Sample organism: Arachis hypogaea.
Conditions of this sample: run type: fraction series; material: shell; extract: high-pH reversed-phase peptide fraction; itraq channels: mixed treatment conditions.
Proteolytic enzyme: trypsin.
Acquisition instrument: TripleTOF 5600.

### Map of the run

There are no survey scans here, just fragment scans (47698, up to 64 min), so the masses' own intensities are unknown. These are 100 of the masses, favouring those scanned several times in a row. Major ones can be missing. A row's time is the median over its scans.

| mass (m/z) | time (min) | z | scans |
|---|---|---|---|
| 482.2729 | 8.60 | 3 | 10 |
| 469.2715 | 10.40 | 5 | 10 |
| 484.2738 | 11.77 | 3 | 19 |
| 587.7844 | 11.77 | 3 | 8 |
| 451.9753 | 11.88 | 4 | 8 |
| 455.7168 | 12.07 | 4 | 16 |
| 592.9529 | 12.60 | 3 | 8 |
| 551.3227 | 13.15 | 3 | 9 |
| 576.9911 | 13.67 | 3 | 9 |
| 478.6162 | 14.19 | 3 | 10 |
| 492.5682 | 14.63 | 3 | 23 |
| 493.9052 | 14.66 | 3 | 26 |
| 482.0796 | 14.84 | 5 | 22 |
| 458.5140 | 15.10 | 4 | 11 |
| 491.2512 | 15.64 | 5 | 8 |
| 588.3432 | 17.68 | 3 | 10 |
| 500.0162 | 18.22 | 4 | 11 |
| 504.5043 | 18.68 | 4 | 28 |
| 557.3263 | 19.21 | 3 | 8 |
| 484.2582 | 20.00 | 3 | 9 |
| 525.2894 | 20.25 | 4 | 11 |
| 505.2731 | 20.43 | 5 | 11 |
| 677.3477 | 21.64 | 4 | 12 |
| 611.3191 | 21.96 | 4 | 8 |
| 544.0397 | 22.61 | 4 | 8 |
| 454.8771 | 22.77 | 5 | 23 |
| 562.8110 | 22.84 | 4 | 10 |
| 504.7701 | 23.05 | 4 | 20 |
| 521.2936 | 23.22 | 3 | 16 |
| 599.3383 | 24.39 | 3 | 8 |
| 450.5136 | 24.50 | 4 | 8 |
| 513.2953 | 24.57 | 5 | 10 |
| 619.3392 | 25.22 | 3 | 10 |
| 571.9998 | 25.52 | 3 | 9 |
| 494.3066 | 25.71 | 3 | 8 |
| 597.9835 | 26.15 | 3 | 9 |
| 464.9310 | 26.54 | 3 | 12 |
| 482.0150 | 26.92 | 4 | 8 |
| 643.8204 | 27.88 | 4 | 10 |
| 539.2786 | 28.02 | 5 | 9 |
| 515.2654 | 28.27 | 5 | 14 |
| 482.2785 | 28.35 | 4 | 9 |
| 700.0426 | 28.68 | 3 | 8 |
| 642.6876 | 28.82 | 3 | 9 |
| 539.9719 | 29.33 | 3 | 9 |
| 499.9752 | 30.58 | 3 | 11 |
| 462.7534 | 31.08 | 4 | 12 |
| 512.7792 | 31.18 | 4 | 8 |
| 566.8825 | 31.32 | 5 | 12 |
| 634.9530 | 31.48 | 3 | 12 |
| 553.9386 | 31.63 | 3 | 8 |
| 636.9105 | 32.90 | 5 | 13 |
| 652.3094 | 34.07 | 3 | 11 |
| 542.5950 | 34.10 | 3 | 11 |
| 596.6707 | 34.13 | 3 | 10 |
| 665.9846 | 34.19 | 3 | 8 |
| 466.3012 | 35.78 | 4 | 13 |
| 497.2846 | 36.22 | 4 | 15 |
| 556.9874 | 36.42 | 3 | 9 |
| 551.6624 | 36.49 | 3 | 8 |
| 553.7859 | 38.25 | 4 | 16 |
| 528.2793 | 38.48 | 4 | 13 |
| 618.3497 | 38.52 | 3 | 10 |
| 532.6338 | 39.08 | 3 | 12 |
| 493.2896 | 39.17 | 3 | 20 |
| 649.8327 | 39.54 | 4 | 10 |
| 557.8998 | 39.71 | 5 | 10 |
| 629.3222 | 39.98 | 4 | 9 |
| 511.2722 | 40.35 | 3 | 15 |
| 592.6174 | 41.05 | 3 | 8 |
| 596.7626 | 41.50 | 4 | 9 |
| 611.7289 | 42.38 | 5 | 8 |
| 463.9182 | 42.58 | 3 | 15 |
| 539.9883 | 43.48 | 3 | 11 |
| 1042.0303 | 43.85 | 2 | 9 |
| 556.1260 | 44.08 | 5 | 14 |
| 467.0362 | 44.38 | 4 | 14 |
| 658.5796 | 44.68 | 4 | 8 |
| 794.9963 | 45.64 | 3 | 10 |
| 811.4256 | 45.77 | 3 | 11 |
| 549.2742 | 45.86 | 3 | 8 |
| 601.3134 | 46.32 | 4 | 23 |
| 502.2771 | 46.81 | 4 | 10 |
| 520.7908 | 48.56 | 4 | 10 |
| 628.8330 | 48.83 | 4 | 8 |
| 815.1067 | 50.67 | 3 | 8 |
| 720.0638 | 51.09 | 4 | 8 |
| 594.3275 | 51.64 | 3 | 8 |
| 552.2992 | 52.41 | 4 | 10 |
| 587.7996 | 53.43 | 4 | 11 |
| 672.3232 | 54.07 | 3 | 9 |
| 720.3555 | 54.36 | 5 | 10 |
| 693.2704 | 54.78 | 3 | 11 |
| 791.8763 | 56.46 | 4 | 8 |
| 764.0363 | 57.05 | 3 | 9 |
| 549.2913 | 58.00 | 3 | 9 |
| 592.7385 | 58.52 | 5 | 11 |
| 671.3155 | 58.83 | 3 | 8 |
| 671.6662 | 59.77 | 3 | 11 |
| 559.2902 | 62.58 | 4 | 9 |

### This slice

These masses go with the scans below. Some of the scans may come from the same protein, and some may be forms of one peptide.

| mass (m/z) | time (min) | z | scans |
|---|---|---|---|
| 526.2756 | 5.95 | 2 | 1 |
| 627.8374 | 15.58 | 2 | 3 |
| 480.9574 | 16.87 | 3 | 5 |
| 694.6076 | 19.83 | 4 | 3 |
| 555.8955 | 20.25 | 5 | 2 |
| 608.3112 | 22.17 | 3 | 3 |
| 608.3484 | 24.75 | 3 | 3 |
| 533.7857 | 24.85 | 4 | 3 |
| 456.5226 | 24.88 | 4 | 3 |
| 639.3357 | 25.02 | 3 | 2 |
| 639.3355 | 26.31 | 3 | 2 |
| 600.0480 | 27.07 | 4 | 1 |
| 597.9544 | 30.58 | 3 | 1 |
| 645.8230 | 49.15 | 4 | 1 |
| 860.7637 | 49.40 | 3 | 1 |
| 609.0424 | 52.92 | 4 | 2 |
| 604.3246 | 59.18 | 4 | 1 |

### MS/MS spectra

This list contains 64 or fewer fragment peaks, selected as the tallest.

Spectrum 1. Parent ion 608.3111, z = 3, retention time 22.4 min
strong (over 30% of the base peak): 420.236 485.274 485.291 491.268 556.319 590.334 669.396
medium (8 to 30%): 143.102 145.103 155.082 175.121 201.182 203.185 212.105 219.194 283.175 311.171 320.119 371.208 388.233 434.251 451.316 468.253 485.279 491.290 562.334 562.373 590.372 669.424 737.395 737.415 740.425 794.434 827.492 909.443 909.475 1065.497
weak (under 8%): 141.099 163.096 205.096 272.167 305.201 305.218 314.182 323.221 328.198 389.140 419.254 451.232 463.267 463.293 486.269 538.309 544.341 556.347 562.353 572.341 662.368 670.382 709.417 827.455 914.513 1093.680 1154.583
ID: [iTRAQ8plex]-N[Deamidated]AVFGDSSALAPGGVR [very high, 99%]
Peak assignments:
- int PG, 155.082
- y1, 175.121
- int FG, 205.096
- int PGG, 212.105
- int PGGV, 311.171
- y3-NH3, 314.182
- int FGD, 320.119
- y4-NH3, 371.208
- y4, 388.233
- b1, 420.236
- a2, 463.293
- y5-NH3, 468.253
- y5, 485.279
- b2, 491.268
- y6, 556.319
- a3, 562.353
- b3-H2O, 572.341
- b3, 590.334
- y7, 669.396
- a4, 709.417
- b4, 737.415
- y8, 740.425
- b5, 794.434
- y9, 827.455
- b6, 909.475
- y10, 914.513
- b8-H2O, 1065.497
- b9, 1154.583

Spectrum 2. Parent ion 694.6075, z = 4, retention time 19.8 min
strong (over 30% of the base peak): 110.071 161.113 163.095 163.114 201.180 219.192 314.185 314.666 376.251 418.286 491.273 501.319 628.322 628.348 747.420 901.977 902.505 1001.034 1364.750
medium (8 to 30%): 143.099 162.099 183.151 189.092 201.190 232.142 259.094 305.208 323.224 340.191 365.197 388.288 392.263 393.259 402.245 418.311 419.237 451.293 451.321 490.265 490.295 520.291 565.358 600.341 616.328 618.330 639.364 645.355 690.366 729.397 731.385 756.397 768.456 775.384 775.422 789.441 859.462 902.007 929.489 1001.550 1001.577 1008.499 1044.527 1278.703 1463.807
ID: [iTRAQ8plex]-AN[Deamidated]HFPTPLEVSNK[iTRAQ8plex]DDVAVGR [very high, 98%]
Peak assignments:
- immonium H, 110.071
- y2, 232.142
- y3-NH3, 314.185
- b3 2+, 314.666
- int PLE, 340.191
- b1, 376.251
- y4, 402.245
- b2, 491.273
- y5, 501.319
- a3, 600.341
- y6, 616.328
- b3, 628.348
- y9 2+, 639.364
- prec-NH3 4+, 690.366
- y7, 731.385
- a4, 747.420
- b4, 775.422
- y14 2+, 902.007
- y16 2+, 1001.034
- y16 2+ isotope, 1001.550
- y10, 1364.750
- y11, 1463.807

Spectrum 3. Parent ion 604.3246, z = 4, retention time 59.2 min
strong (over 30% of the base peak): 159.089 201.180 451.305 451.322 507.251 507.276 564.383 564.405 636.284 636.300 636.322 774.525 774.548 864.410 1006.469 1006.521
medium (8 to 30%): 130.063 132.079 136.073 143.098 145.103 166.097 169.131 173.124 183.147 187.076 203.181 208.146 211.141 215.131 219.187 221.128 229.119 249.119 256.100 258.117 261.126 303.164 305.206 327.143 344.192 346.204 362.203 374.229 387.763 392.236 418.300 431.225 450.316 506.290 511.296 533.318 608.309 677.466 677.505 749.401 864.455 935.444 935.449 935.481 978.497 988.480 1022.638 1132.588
ID: [iTRAQ8plex]-SDELDAAWSLFTPLLK[iTRAQ8plex] [very high, 99%]
Peak assignments:
- immonium W, 159.089
- int PL-CO, 183.147
- int DA, 187.076
- int PL, 211.141
- int LD, 229.119
- int LFT, 362.203
- y4 2+, 387.763
- b1, 392.236
- y1, 451.322
- b2, 507.276
- y2, 564.405
- a3, 608.309
- b3, 636.322
- y3, 677.505
- b4, 749.401
- y4, 774.548
- b5, 864.410
- b6, 935.449
- a7, 978.497
- b7-H2O, 988.480
- b7, 1006.521
- y6, 1022.638

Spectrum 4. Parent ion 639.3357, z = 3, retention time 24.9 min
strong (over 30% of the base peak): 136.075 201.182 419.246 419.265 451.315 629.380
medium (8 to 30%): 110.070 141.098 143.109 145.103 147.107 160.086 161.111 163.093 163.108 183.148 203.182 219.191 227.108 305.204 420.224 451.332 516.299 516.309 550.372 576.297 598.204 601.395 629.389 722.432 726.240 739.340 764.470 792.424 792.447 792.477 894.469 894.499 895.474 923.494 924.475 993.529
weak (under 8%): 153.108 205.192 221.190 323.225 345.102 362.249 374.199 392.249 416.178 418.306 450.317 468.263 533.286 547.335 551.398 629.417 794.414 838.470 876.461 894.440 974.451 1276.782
ID: [iTRAQ8plex]-NPLYMVGN[Deamidated]GDVK[iTRAQ8plex] [high, 95%]
Peak assignments:
- immonium Y, 136.075
- int GN[Deamidated]GD, 345.102
- int PLY, 374.199
- y5 2+, 419.246
- b1, 419.265
- y1, 451.315
- b2, 516.309
- y2, 550.372
- a3, 601.395
- b3, 629.389
- y4, 722.432
- b4, 792.447
- y6-H2O, 876.461
- y6, 894.469
- b5, 923.494
- y7, 993.529

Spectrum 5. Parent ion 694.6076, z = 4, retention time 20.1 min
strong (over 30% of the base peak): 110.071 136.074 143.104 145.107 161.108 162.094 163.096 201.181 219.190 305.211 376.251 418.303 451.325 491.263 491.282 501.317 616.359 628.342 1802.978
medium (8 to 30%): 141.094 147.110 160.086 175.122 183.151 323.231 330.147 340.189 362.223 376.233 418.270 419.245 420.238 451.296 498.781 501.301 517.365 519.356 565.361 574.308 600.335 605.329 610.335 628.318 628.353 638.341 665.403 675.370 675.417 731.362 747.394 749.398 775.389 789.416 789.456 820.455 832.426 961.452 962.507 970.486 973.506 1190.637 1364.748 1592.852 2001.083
Same precursor as scan 2 and at about the same time. Recurring here: that scan's b1, b2, b3, y5 and y10.
ID: [iTRAQ8plex]-AN[Deamidated]HFPTPLEVSNK[iTRAQ8plex]DDVAVGR [very high, 99%]
Peak assignments:
- immonium H, 110.071
- y1, 175.122
- tag ion, 305.211
- int PLE, 340.189
- b1, 376.251
- b2, 491.282
- y5, 501.317
- a3, 600.335
- b3-H2O, 610.335
- y6, 616.359
- b3, 628.342
- y7, 731.362
- b4, 775.389
- b6, 973.506
- y10, 1364.748
- y12, 1592.852
- y14, 1802.978
- y16, 2001.083

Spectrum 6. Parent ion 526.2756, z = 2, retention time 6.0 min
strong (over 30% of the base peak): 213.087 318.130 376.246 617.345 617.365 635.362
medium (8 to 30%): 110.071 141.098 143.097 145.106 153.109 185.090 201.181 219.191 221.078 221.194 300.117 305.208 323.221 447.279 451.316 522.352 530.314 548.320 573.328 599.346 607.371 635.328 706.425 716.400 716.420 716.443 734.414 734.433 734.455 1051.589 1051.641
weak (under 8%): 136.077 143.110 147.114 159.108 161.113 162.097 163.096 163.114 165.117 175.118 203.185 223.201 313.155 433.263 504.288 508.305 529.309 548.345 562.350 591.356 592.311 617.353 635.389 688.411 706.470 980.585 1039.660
ID: [iTRAQ8plex]-AATSVPDS [very high, 99%]
Peak assignments:
- y2, 221.078
- y3-H2O, 300.117
- tag ion, 305.208
- y3, 318.130
- b1, 376.246
- b2, 447.279
- b3-H2O, 530.314
- b3, 548.345
- a4, 607.371
- b4-H2O, 617.353
- b4, 635.362
- b5-H2O, 716.420
- b5, 734.433

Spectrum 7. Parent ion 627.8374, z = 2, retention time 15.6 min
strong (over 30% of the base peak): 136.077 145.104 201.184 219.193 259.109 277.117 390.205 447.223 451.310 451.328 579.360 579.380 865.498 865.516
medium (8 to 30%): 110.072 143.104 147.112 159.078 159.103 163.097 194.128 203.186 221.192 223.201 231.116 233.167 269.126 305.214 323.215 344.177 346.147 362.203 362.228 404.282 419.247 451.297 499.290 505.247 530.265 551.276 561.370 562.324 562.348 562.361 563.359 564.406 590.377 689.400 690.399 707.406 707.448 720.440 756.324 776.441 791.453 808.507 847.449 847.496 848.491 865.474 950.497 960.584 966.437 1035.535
ID: [Acetyl]-SFIGTQQK[iTRAQ8plex] [very high, 99%]
Peak assignments:
- b2-H2O, 259.109
- b2, 277.117
- tag ion, 305.214
- a3, 362.203
- b3, 390.205
- b4, 447.223
- y1, 451.310
- b5-H2O, 530.265
- y2-H2O, 561.370
- y2-NH3, 562.348
- y2, 579.380
- y3-NH3, 690.399
- y3, 707.448
- y4-NH3, 791.453
- y4, 808.507
- y5-H2O, 847.496
- y5-NH3, 848.491
- y5, 865.498
- y6-H2O, 960.584

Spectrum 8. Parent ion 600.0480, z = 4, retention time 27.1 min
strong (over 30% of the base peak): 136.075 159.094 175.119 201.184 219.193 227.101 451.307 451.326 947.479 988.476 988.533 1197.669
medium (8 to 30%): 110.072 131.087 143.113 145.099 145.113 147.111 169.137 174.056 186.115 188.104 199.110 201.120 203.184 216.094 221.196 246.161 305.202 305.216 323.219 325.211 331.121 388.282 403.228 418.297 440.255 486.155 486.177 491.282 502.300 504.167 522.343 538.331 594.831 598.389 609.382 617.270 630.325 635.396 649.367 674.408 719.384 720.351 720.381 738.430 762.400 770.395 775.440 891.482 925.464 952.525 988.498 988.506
ID: [Acetyl]-MNTDITASTK[iTRAQ8plex]PEYPVIDR [very high, 99%]
Peak assignments:
- immonium Y, 136.075
- b1, 174.056
- y1, 175.119
- tag ion, 305.216
- y3, 403.228
- b4-H2O, 486.155
- y4, 502.300
- b4, 504.167
- b5, 617.270
- y6, 762.400
- y7, 891.482
- y8, 988.506

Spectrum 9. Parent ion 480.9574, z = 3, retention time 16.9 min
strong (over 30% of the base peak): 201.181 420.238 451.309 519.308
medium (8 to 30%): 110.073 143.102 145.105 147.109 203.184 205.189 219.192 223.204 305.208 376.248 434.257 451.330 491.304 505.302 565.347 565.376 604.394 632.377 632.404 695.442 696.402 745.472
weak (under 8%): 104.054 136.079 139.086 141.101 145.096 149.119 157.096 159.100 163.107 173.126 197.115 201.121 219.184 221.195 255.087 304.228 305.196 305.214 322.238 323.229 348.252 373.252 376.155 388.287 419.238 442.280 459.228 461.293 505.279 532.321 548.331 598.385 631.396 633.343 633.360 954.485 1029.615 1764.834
ID: [iTRAQ8plex]-DVIIMNK[iTRAQ8plex] [very high, 99%]
Peak assignments:
- immonium M, 104.054
- tag ion, 305.214
- b1, 420.238
- y1, 451.309
- a2, 491.304
- b2, 519.308
- y2-NH3, 548.331
- y2, 565.347
- a3, 604.394
- b3, 632.404
- y3, 696.402
- b4, 745.472

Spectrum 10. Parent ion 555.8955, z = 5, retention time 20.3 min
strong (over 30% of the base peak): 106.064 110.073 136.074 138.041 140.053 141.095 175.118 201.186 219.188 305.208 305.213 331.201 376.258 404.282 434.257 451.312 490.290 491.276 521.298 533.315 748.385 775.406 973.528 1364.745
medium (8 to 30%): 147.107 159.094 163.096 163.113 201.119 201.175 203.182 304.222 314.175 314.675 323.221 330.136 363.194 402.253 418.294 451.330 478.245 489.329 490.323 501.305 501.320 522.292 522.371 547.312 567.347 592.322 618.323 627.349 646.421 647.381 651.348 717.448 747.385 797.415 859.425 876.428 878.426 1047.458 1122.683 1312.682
The same neutral mass as scan 5, in a different charge state and at about the same time. Shared peaks include scan 5's b1, b2, b4, b6, y1, y5 and y10.
ID: [iTRAQ8plex]-AN[Deamidated]HFPTPLEVSNK[iTRAQ8plex]DDVAVGR [moderate, 80%]
Peak assignments:
- immonium H, 110.073
- y1, 175.118
- tag ion, 305.213
- y3-NH3, 314.175
- b3 2+, 314.675
- int DDV, 330.136
- y3, 331.201
- b1, 376.258
- y4, 402.253
- b6-H2O 2+, 478.245
- b2, 491.276
- y5, 501.320
- b8 2+, 592.322
- b4, 775.406
- b6, 973.528
- b9, 1312.682
- y10, 1364.745

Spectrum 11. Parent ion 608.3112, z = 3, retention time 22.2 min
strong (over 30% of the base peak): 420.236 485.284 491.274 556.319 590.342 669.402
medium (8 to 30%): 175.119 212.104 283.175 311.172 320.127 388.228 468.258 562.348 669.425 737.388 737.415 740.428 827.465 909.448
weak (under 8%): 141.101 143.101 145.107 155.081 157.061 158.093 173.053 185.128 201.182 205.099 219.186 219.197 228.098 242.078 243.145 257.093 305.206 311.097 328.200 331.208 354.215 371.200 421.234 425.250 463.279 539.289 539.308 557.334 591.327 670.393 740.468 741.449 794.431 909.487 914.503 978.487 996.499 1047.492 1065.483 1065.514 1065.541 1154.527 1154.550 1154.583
The same precursor as scan 1 and at about the same time. The peaks in common include scan 1's y1, y4, y5, y6, y7, y8, y9 and y10.
ID: [iTRAQ8plex]-N[Deamidated]AVFGDSSALAPGGVR [very high, 99%]
Peak assignments:
- int PG, 155.081
- y1-NH3, 158.093
- int GD, 173.053
- y1, 175.119
- int AL, 185.128
- int FG, 205.099
- int PGG, 212.104
- y5 2+, 243.145
- tag ion, 305.206
- int PGGV, 311.172
- int FGD, 320.127
- y3, 331.208
- y4-NH3, 371.200
- y4, 388.228
- b1, 420.236
- b1 isotope, 421.234
- a2, 463.279
- y5-NH3, 468.258
- y5, 485.284
- b2, 491.274
- y6-NH3, 539.289
- y6, 556.319
- a3, 562.348
- b3, 590.342
- y7, 669.402
- b4, 737.415
- y8, 740.428
- b5, 794.431
- y9, 827.465
- b6, 909.448
- y10, 914.503
- b7-H2O, 978.487
- b7, 996.499
- b8-H2O, 1065.514
- b9, 1154.550

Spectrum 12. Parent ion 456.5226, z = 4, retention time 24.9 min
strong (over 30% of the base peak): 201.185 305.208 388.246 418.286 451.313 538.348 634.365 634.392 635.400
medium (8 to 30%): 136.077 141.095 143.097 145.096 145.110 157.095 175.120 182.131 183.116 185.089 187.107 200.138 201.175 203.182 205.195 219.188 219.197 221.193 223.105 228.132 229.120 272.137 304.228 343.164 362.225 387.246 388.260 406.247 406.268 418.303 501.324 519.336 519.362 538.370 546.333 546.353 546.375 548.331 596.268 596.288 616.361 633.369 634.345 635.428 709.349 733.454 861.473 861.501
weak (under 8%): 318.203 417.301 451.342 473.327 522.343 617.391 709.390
ID: [iTRAQ8plex]-TLDVQVLDPSK[iTRAQ8plex] [very high, 99%]
Peak assignments:
- tag ion, 305.208
- y3 2+, 318.203
- int DVQ, 343.164
- b1, 406.268
- y1, 451.313
- b2-H2O, 501.324
- b2, 519.336
- y2, 538.348
- b3-H2O, 616.361
- y3-H2O, 617.391
- b3, 634.365
- y3, 635.400
- y10 2+, 709.390
- b4, 733.454
- b5, 861.501

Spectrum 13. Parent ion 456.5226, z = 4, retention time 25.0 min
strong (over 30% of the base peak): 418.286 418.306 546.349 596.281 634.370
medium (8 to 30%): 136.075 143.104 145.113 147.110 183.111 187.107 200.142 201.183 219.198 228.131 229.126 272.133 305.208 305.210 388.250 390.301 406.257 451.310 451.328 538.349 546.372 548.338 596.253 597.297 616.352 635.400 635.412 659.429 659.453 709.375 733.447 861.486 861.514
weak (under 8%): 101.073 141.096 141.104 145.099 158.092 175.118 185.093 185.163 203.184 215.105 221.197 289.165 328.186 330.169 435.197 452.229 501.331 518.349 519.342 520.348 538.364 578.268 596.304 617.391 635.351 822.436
Same precursor as scan 12 and at about the same time. Shared peaks include scan 12's b1, b2, b3, b4, b5, y1, y2 and y3.
ID: [iTRAQ8plex]-TLDVQVLDPSK[iTRAQ8plex] [very high, 99%]
Peak assignments:
- immonium Q, 101.073
- tag ion, 305.210
- int LDV, 328.186
- b1, 406.257
- y1, 451.310
- b2-H2O, 501.331
- b2, 519.342
- y2-H2O, 520.348
- y2, 538.349
- b3-H2O, 616.352
- y3-H2O, 617.391
- b3, 634.370
- y3, 635.400
- b4, 733.447
- b5, 861.486

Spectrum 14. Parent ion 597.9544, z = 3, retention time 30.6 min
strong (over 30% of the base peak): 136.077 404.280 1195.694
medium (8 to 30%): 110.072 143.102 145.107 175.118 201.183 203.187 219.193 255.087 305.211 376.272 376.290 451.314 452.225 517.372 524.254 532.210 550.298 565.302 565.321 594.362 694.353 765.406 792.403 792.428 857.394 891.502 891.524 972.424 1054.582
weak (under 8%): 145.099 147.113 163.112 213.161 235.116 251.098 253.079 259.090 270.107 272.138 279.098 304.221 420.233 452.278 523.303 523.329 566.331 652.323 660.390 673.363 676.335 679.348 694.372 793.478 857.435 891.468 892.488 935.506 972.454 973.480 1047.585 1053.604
ID: [iTRAQ8plex]-VPDGFDYELYNR [very high, 99%]
Peak assignments:
- immonium Y, 136.077
- y1, 175.118
- int PDG, 270.107
- y2-NH3, 272.138
- tag ion, 305.211
- a1, 376.290
- b1, 404.280
- y3, 452.225
- int PDGFD, 532.210
- y4, 565.302
- b4, 673.363
- y5-H2O, 676.335
- y5, 694.353
- y6, 857.435
- b6, 935.506
- y7, 972.454

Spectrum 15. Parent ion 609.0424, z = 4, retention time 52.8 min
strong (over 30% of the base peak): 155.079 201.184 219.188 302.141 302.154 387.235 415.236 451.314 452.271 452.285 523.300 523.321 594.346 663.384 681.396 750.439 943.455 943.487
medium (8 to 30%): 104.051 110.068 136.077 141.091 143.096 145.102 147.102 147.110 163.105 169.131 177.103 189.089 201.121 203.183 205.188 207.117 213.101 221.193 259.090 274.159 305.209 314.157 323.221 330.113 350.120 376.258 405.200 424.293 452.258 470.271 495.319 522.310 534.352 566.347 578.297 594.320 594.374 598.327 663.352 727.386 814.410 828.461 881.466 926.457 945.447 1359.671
ID: [iTRAQ8plex]-FAASFDMPGFLMSEM[Oxidation]K[iTRAQ8plex] [very high, 99%]
Peak assignments:
- immonium M, 104.051
- tag ion, 305.209
- int PGFL, 415.236
- a1, 424.293
- y1, 451.314
- b1, 452.285
- a2, 495.319
- b2, 523.321
- y2-CH4SO, 534.352
- a3, 566.347
- y7-H2O 2+, 594.320
- b3, 594.346
- y2, 598.327
- b4-H2O, 663.384
- b4, 681.396
- y3, 727.386
- y4, 814.410
- b5, 828.461
- y5-CH4SO, 881.466
- b6, 943.487
- y5, 945.447
- y9, 1359.671

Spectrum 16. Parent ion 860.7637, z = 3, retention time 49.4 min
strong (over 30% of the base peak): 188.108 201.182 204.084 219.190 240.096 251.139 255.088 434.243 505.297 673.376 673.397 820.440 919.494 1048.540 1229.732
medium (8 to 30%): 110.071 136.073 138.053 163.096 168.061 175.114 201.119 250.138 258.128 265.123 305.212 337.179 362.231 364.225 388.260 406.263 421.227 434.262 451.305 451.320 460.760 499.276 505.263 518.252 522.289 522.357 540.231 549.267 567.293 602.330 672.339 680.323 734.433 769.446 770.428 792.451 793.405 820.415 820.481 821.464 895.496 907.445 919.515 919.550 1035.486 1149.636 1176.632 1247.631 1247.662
ID: [iTRAQ8plex]-EDMLNQLYSSISAQSSAK[iTRAQ8plex] [high, 90%]
Peak assignments:
- immonium Y, 136.073
- tag ion, 305.212
- a1, 406.263
- b1, 434.262
- y1, 451.320
- y2, 522.357
- b2, 549.267
- b3, 680.323
- b4, 793.405
- y6, 895.496
- b5, 907.445
- b6, 1035.486

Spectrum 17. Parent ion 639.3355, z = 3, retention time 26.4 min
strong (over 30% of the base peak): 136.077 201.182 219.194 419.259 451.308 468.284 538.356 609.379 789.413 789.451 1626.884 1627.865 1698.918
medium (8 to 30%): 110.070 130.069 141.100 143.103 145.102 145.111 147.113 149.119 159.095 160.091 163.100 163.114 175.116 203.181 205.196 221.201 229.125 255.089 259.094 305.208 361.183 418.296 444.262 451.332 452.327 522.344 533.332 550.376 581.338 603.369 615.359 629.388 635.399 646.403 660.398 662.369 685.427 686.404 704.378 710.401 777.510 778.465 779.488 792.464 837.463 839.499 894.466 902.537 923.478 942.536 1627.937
Same precursor as scan 4, but 2 min later. The peaks in common include scan 4's b1, b3, b4, b5, y1, y2 and y6.
ID: [iTRAQ8plex]-NPLYMVGN[Deamidated]GDVK[iTRAQ8plex] [high, 95%]
Peak assignments:
- immonium Y, 136.077
- tag ion, 305.208
- b1, 419.259
- y1, 451.308
- y2-NH3, 533.332
- y2, 550.376
- b3, 629.388
- b4, 792.464
- y5, 837.463
- y6, 894.466
- b5, 923.478

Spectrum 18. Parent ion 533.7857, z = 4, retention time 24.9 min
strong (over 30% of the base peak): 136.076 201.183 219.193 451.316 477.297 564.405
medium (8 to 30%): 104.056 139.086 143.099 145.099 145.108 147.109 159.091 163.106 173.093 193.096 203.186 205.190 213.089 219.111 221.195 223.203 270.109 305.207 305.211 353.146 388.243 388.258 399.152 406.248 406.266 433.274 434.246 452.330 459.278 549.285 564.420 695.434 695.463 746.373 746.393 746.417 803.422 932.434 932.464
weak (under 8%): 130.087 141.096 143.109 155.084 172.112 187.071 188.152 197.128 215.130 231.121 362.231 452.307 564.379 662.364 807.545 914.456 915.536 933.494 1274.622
ID: [iTRAQ8plex]-TAGPDGEITAGYMLK[iTRAQ8plex] [very high, 99%]
Peak assignments:
- immonium M, 104.056
- immonium Y, 136.076
- int GPD, 270.109
- tag ion, 305.211
- int PDGE, 399.152
- b1, 406.266
- y1, 451.316
- b2-H2O, 459.278
- b2, 477.297
- y2, 564.405
- y3, 695.434
- b5, 746.393
- b6, 803.422
- b7-H2O, 914.456
- y5, 915.536
- b7, 932.464
- b11, 1274.622

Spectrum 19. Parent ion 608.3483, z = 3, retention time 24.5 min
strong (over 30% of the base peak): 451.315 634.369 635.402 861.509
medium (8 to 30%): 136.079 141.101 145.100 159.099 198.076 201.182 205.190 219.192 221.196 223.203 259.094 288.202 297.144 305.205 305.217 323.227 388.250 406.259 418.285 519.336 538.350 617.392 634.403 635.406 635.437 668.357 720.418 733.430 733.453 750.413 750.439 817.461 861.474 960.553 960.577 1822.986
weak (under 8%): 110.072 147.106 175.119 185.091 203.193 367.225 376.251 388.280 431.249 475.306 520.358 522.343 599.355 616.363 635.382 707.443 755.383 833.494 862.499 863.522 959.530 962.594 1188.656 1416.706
The same neutral mass as scan 12, at another charge and at about the same time. Recurring here: that scan's b1, b2, b3, b5, y1, y2 and y3.
ID: [iTRAQ8plex]-TLDVQVLDPSK[iTRAQ8plex] [very high, 99%]
Peak assignments:
- int PS, 185.091
- tag ion, 305.217
- b1, 406.259
- y1, 451.315
- b2, 519.336
- y2-H2O, 520.358
- y2, 538.350
- b3-H2O, 616.363
- y3-H2O, 617.392
- b3, 634.369
- b3 isotope, 635.382
- y3, 635.402
- b4, 733.430
- y4, 750.439
- a5, 833.494
- b5, 861.509
- b5 isotope, 862.499
- y5, 863.522
- b6, 960.577
- y6, 962.594
- b8, 1188.656

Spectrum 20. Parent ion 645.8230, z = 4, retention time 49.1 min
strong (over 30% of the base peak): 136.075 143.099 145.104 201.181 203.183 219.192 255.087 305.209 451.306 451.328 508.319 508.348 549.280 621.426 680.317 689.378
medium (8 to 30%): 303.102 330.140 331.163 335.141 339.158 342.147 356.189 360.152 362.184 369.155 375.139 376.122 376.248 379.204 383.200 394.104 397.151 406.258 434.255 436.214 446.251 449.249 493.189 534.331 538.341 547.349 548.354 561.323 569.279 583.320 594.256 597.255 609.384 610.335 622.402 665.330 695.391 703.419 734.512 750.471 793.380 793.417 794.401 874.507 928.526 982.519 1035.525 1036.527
The same neutral mass as scan 16, at another charge and at about the same time. The peaks in common include that scan's b1, b2, b3, b4 and y1.
ID: [iTRAQ8plex]-EDMLNQLYSSISAQSSAK[iTRAQ8plex] [high, 90%]
Peak assignments:
- immonium Y, 136.075
- y3 2+, 305.209
- int LNQ, 356.189
- a1, 406.258
- b1, 434.255
- y1, 451.328
- b2, 549.280
- y9-NH3 2+, 583.320
- y3, 609.384
- b3, 680.317
- b4, 793.417
- y7, 982.519
- b6, 1035.525

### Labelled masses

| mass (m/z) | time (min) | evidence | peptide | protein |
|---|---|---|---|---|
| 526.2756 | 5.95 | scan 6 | [iTRAQ8plex]-AATSVPDS | LIM zinc-binding domain-containing protein (A0A444X2V6) |
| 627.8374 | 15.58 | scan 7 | [Acetyl]-SFIGTQQK[iTRAQ8plex] | LIM zinc-binding domain-containing protein (A0A444X2V6) |
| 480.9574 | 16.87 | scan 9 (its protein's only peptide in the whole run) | [iTRAQ8plex]-DVIIMNK[iTRAQ8plex] | Glucose-1-phosphate adenylyltransferase (A0A445E3G2) (rests on one peptide) |
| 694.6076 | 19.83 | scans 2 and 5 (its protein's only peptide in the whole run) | [iTRAQ8plex]-AN[Deamidated]HFPTPLEVSNK[iTRAQ8plex]DDVAVGR | aspartate-semialdehyde dehydrogenase (A0A445DNJ6) (rests on one peptide) |
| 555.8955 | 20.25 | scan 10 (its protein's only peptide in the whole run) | [iTRAQ8plex]-AN[Deamidated]HFPTPLEVSNK[iTRAQ8plex]DDVAVGR (uncertain) | aspartate-semialdehyde dehydrogenase (A0A445DNJ6), if the peptide is right (rests on one peptide) |
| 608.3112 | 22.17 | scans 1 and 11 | [iTRAQ8plex]-N[Deamidated]AVFGDSSALAPGGVR | Serine hydroxymethyltransferase (A0A444ZRW6) |
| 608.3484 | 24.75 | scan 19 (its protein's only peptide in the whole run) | [iTRAQ8plex]-TLDVQVLDPSK[iTRAQ8plex] | Synaptotagmin (A0A445E374) (rests on one peptide) |
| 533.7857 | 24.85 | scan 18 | [iTRAQ8plex]-TAGPDGEITAGYMLK[iTRAQ8plex] | dynamin GTPase (A0A445AYL0) |
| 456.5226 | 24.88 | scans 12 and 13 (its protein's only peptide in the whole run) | [iTRAQ8plex]-TLDVQVLDPSK[iTRAQ8plex] | Synaptotagmin (A0A445E374) (rests on one peptide) |
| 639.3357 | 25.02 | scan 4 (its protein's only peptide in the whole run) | [iTRAQ8plex]-NPLYMVGN[Deamidated]GDVK[iTRAQ8plex] | procollagen-proline 4-dioxygenase (A0A445B3F9) (rests on one peptide) |
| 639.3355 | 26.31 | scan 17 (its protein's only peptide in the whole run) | [iTRAQ8plex]-NPLYMVGN[Deamidated]GDVK[iTRAQ8plex] | procollagen-proline 4-dioxygenase (A0A445B3F9) (rests on one peptide) |
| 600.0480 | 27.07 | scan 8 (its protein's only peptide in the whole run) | [Acetyl]-MNTDITASTK[iTRAQ8plex]PEYPVIDR | NADH-ubiquinone oxidoreductase 21kDa subunit N-terminal domain-containing protein (A0A444ZD95) (rests on one peptide) |
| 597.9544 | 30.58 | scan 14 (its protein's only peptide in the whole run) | [iTRAQ8plex]-VPDGFDYELYNR | UDP-arabinopyranose mutase (A0A445DB36) (rests on one peptide) |
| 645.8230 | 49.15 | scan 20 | [iTRAQ8plex]-EDMLNQLYSSISAQSSAK[iTRAQ8plex] | dynamin GTPase (A0A445AYL0) |
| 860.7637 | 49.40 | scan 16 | [iTRAQ8plex]-EDMLNQLYSSISAQSSAK[iTRAQ8plex] | dynamin GTPase (A0A445AYL0) |
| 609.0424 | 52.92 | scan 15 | [iTRAQ8plex]-FAASFDMPGFLMSEM[Oxidation]K[iTRAQ8plex] | Serine hydroxymethyltransferase (A0A444ZRW6) |
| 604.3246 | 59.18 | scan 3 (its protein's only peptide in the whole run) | [iTRAQ8plex]-SDELDAAWSLFTPLLK[iTRAQ8plex] | a variant or close relative of Glucose-6-phosphate 1-dehydrogenase (A0A445DAE4) (rests on one peptide) |

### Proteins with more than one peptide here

- Scans 1, 11 and 15: 2 peptides of Serine hydroxymethyltransferase (Ahy_B03g061764, A0A444ZRW6). These scans cover residues 377-392 and 456-471 of its 474 residues.
- Scans 6 and 7: 2 peptides of LIM zinc-binding domain-containing protein (Ahy_A10g049675, A0A444X2V6). These scans cover residues 2-9 and 182-189 of its 189 residues.
- Scans 16, 18 and 20: 2 peptides of dynamin GTPase (Ahy_B01g056286, A0A445AYL0). These scans cover residues 565-579 and 768-785 of its 914 residues.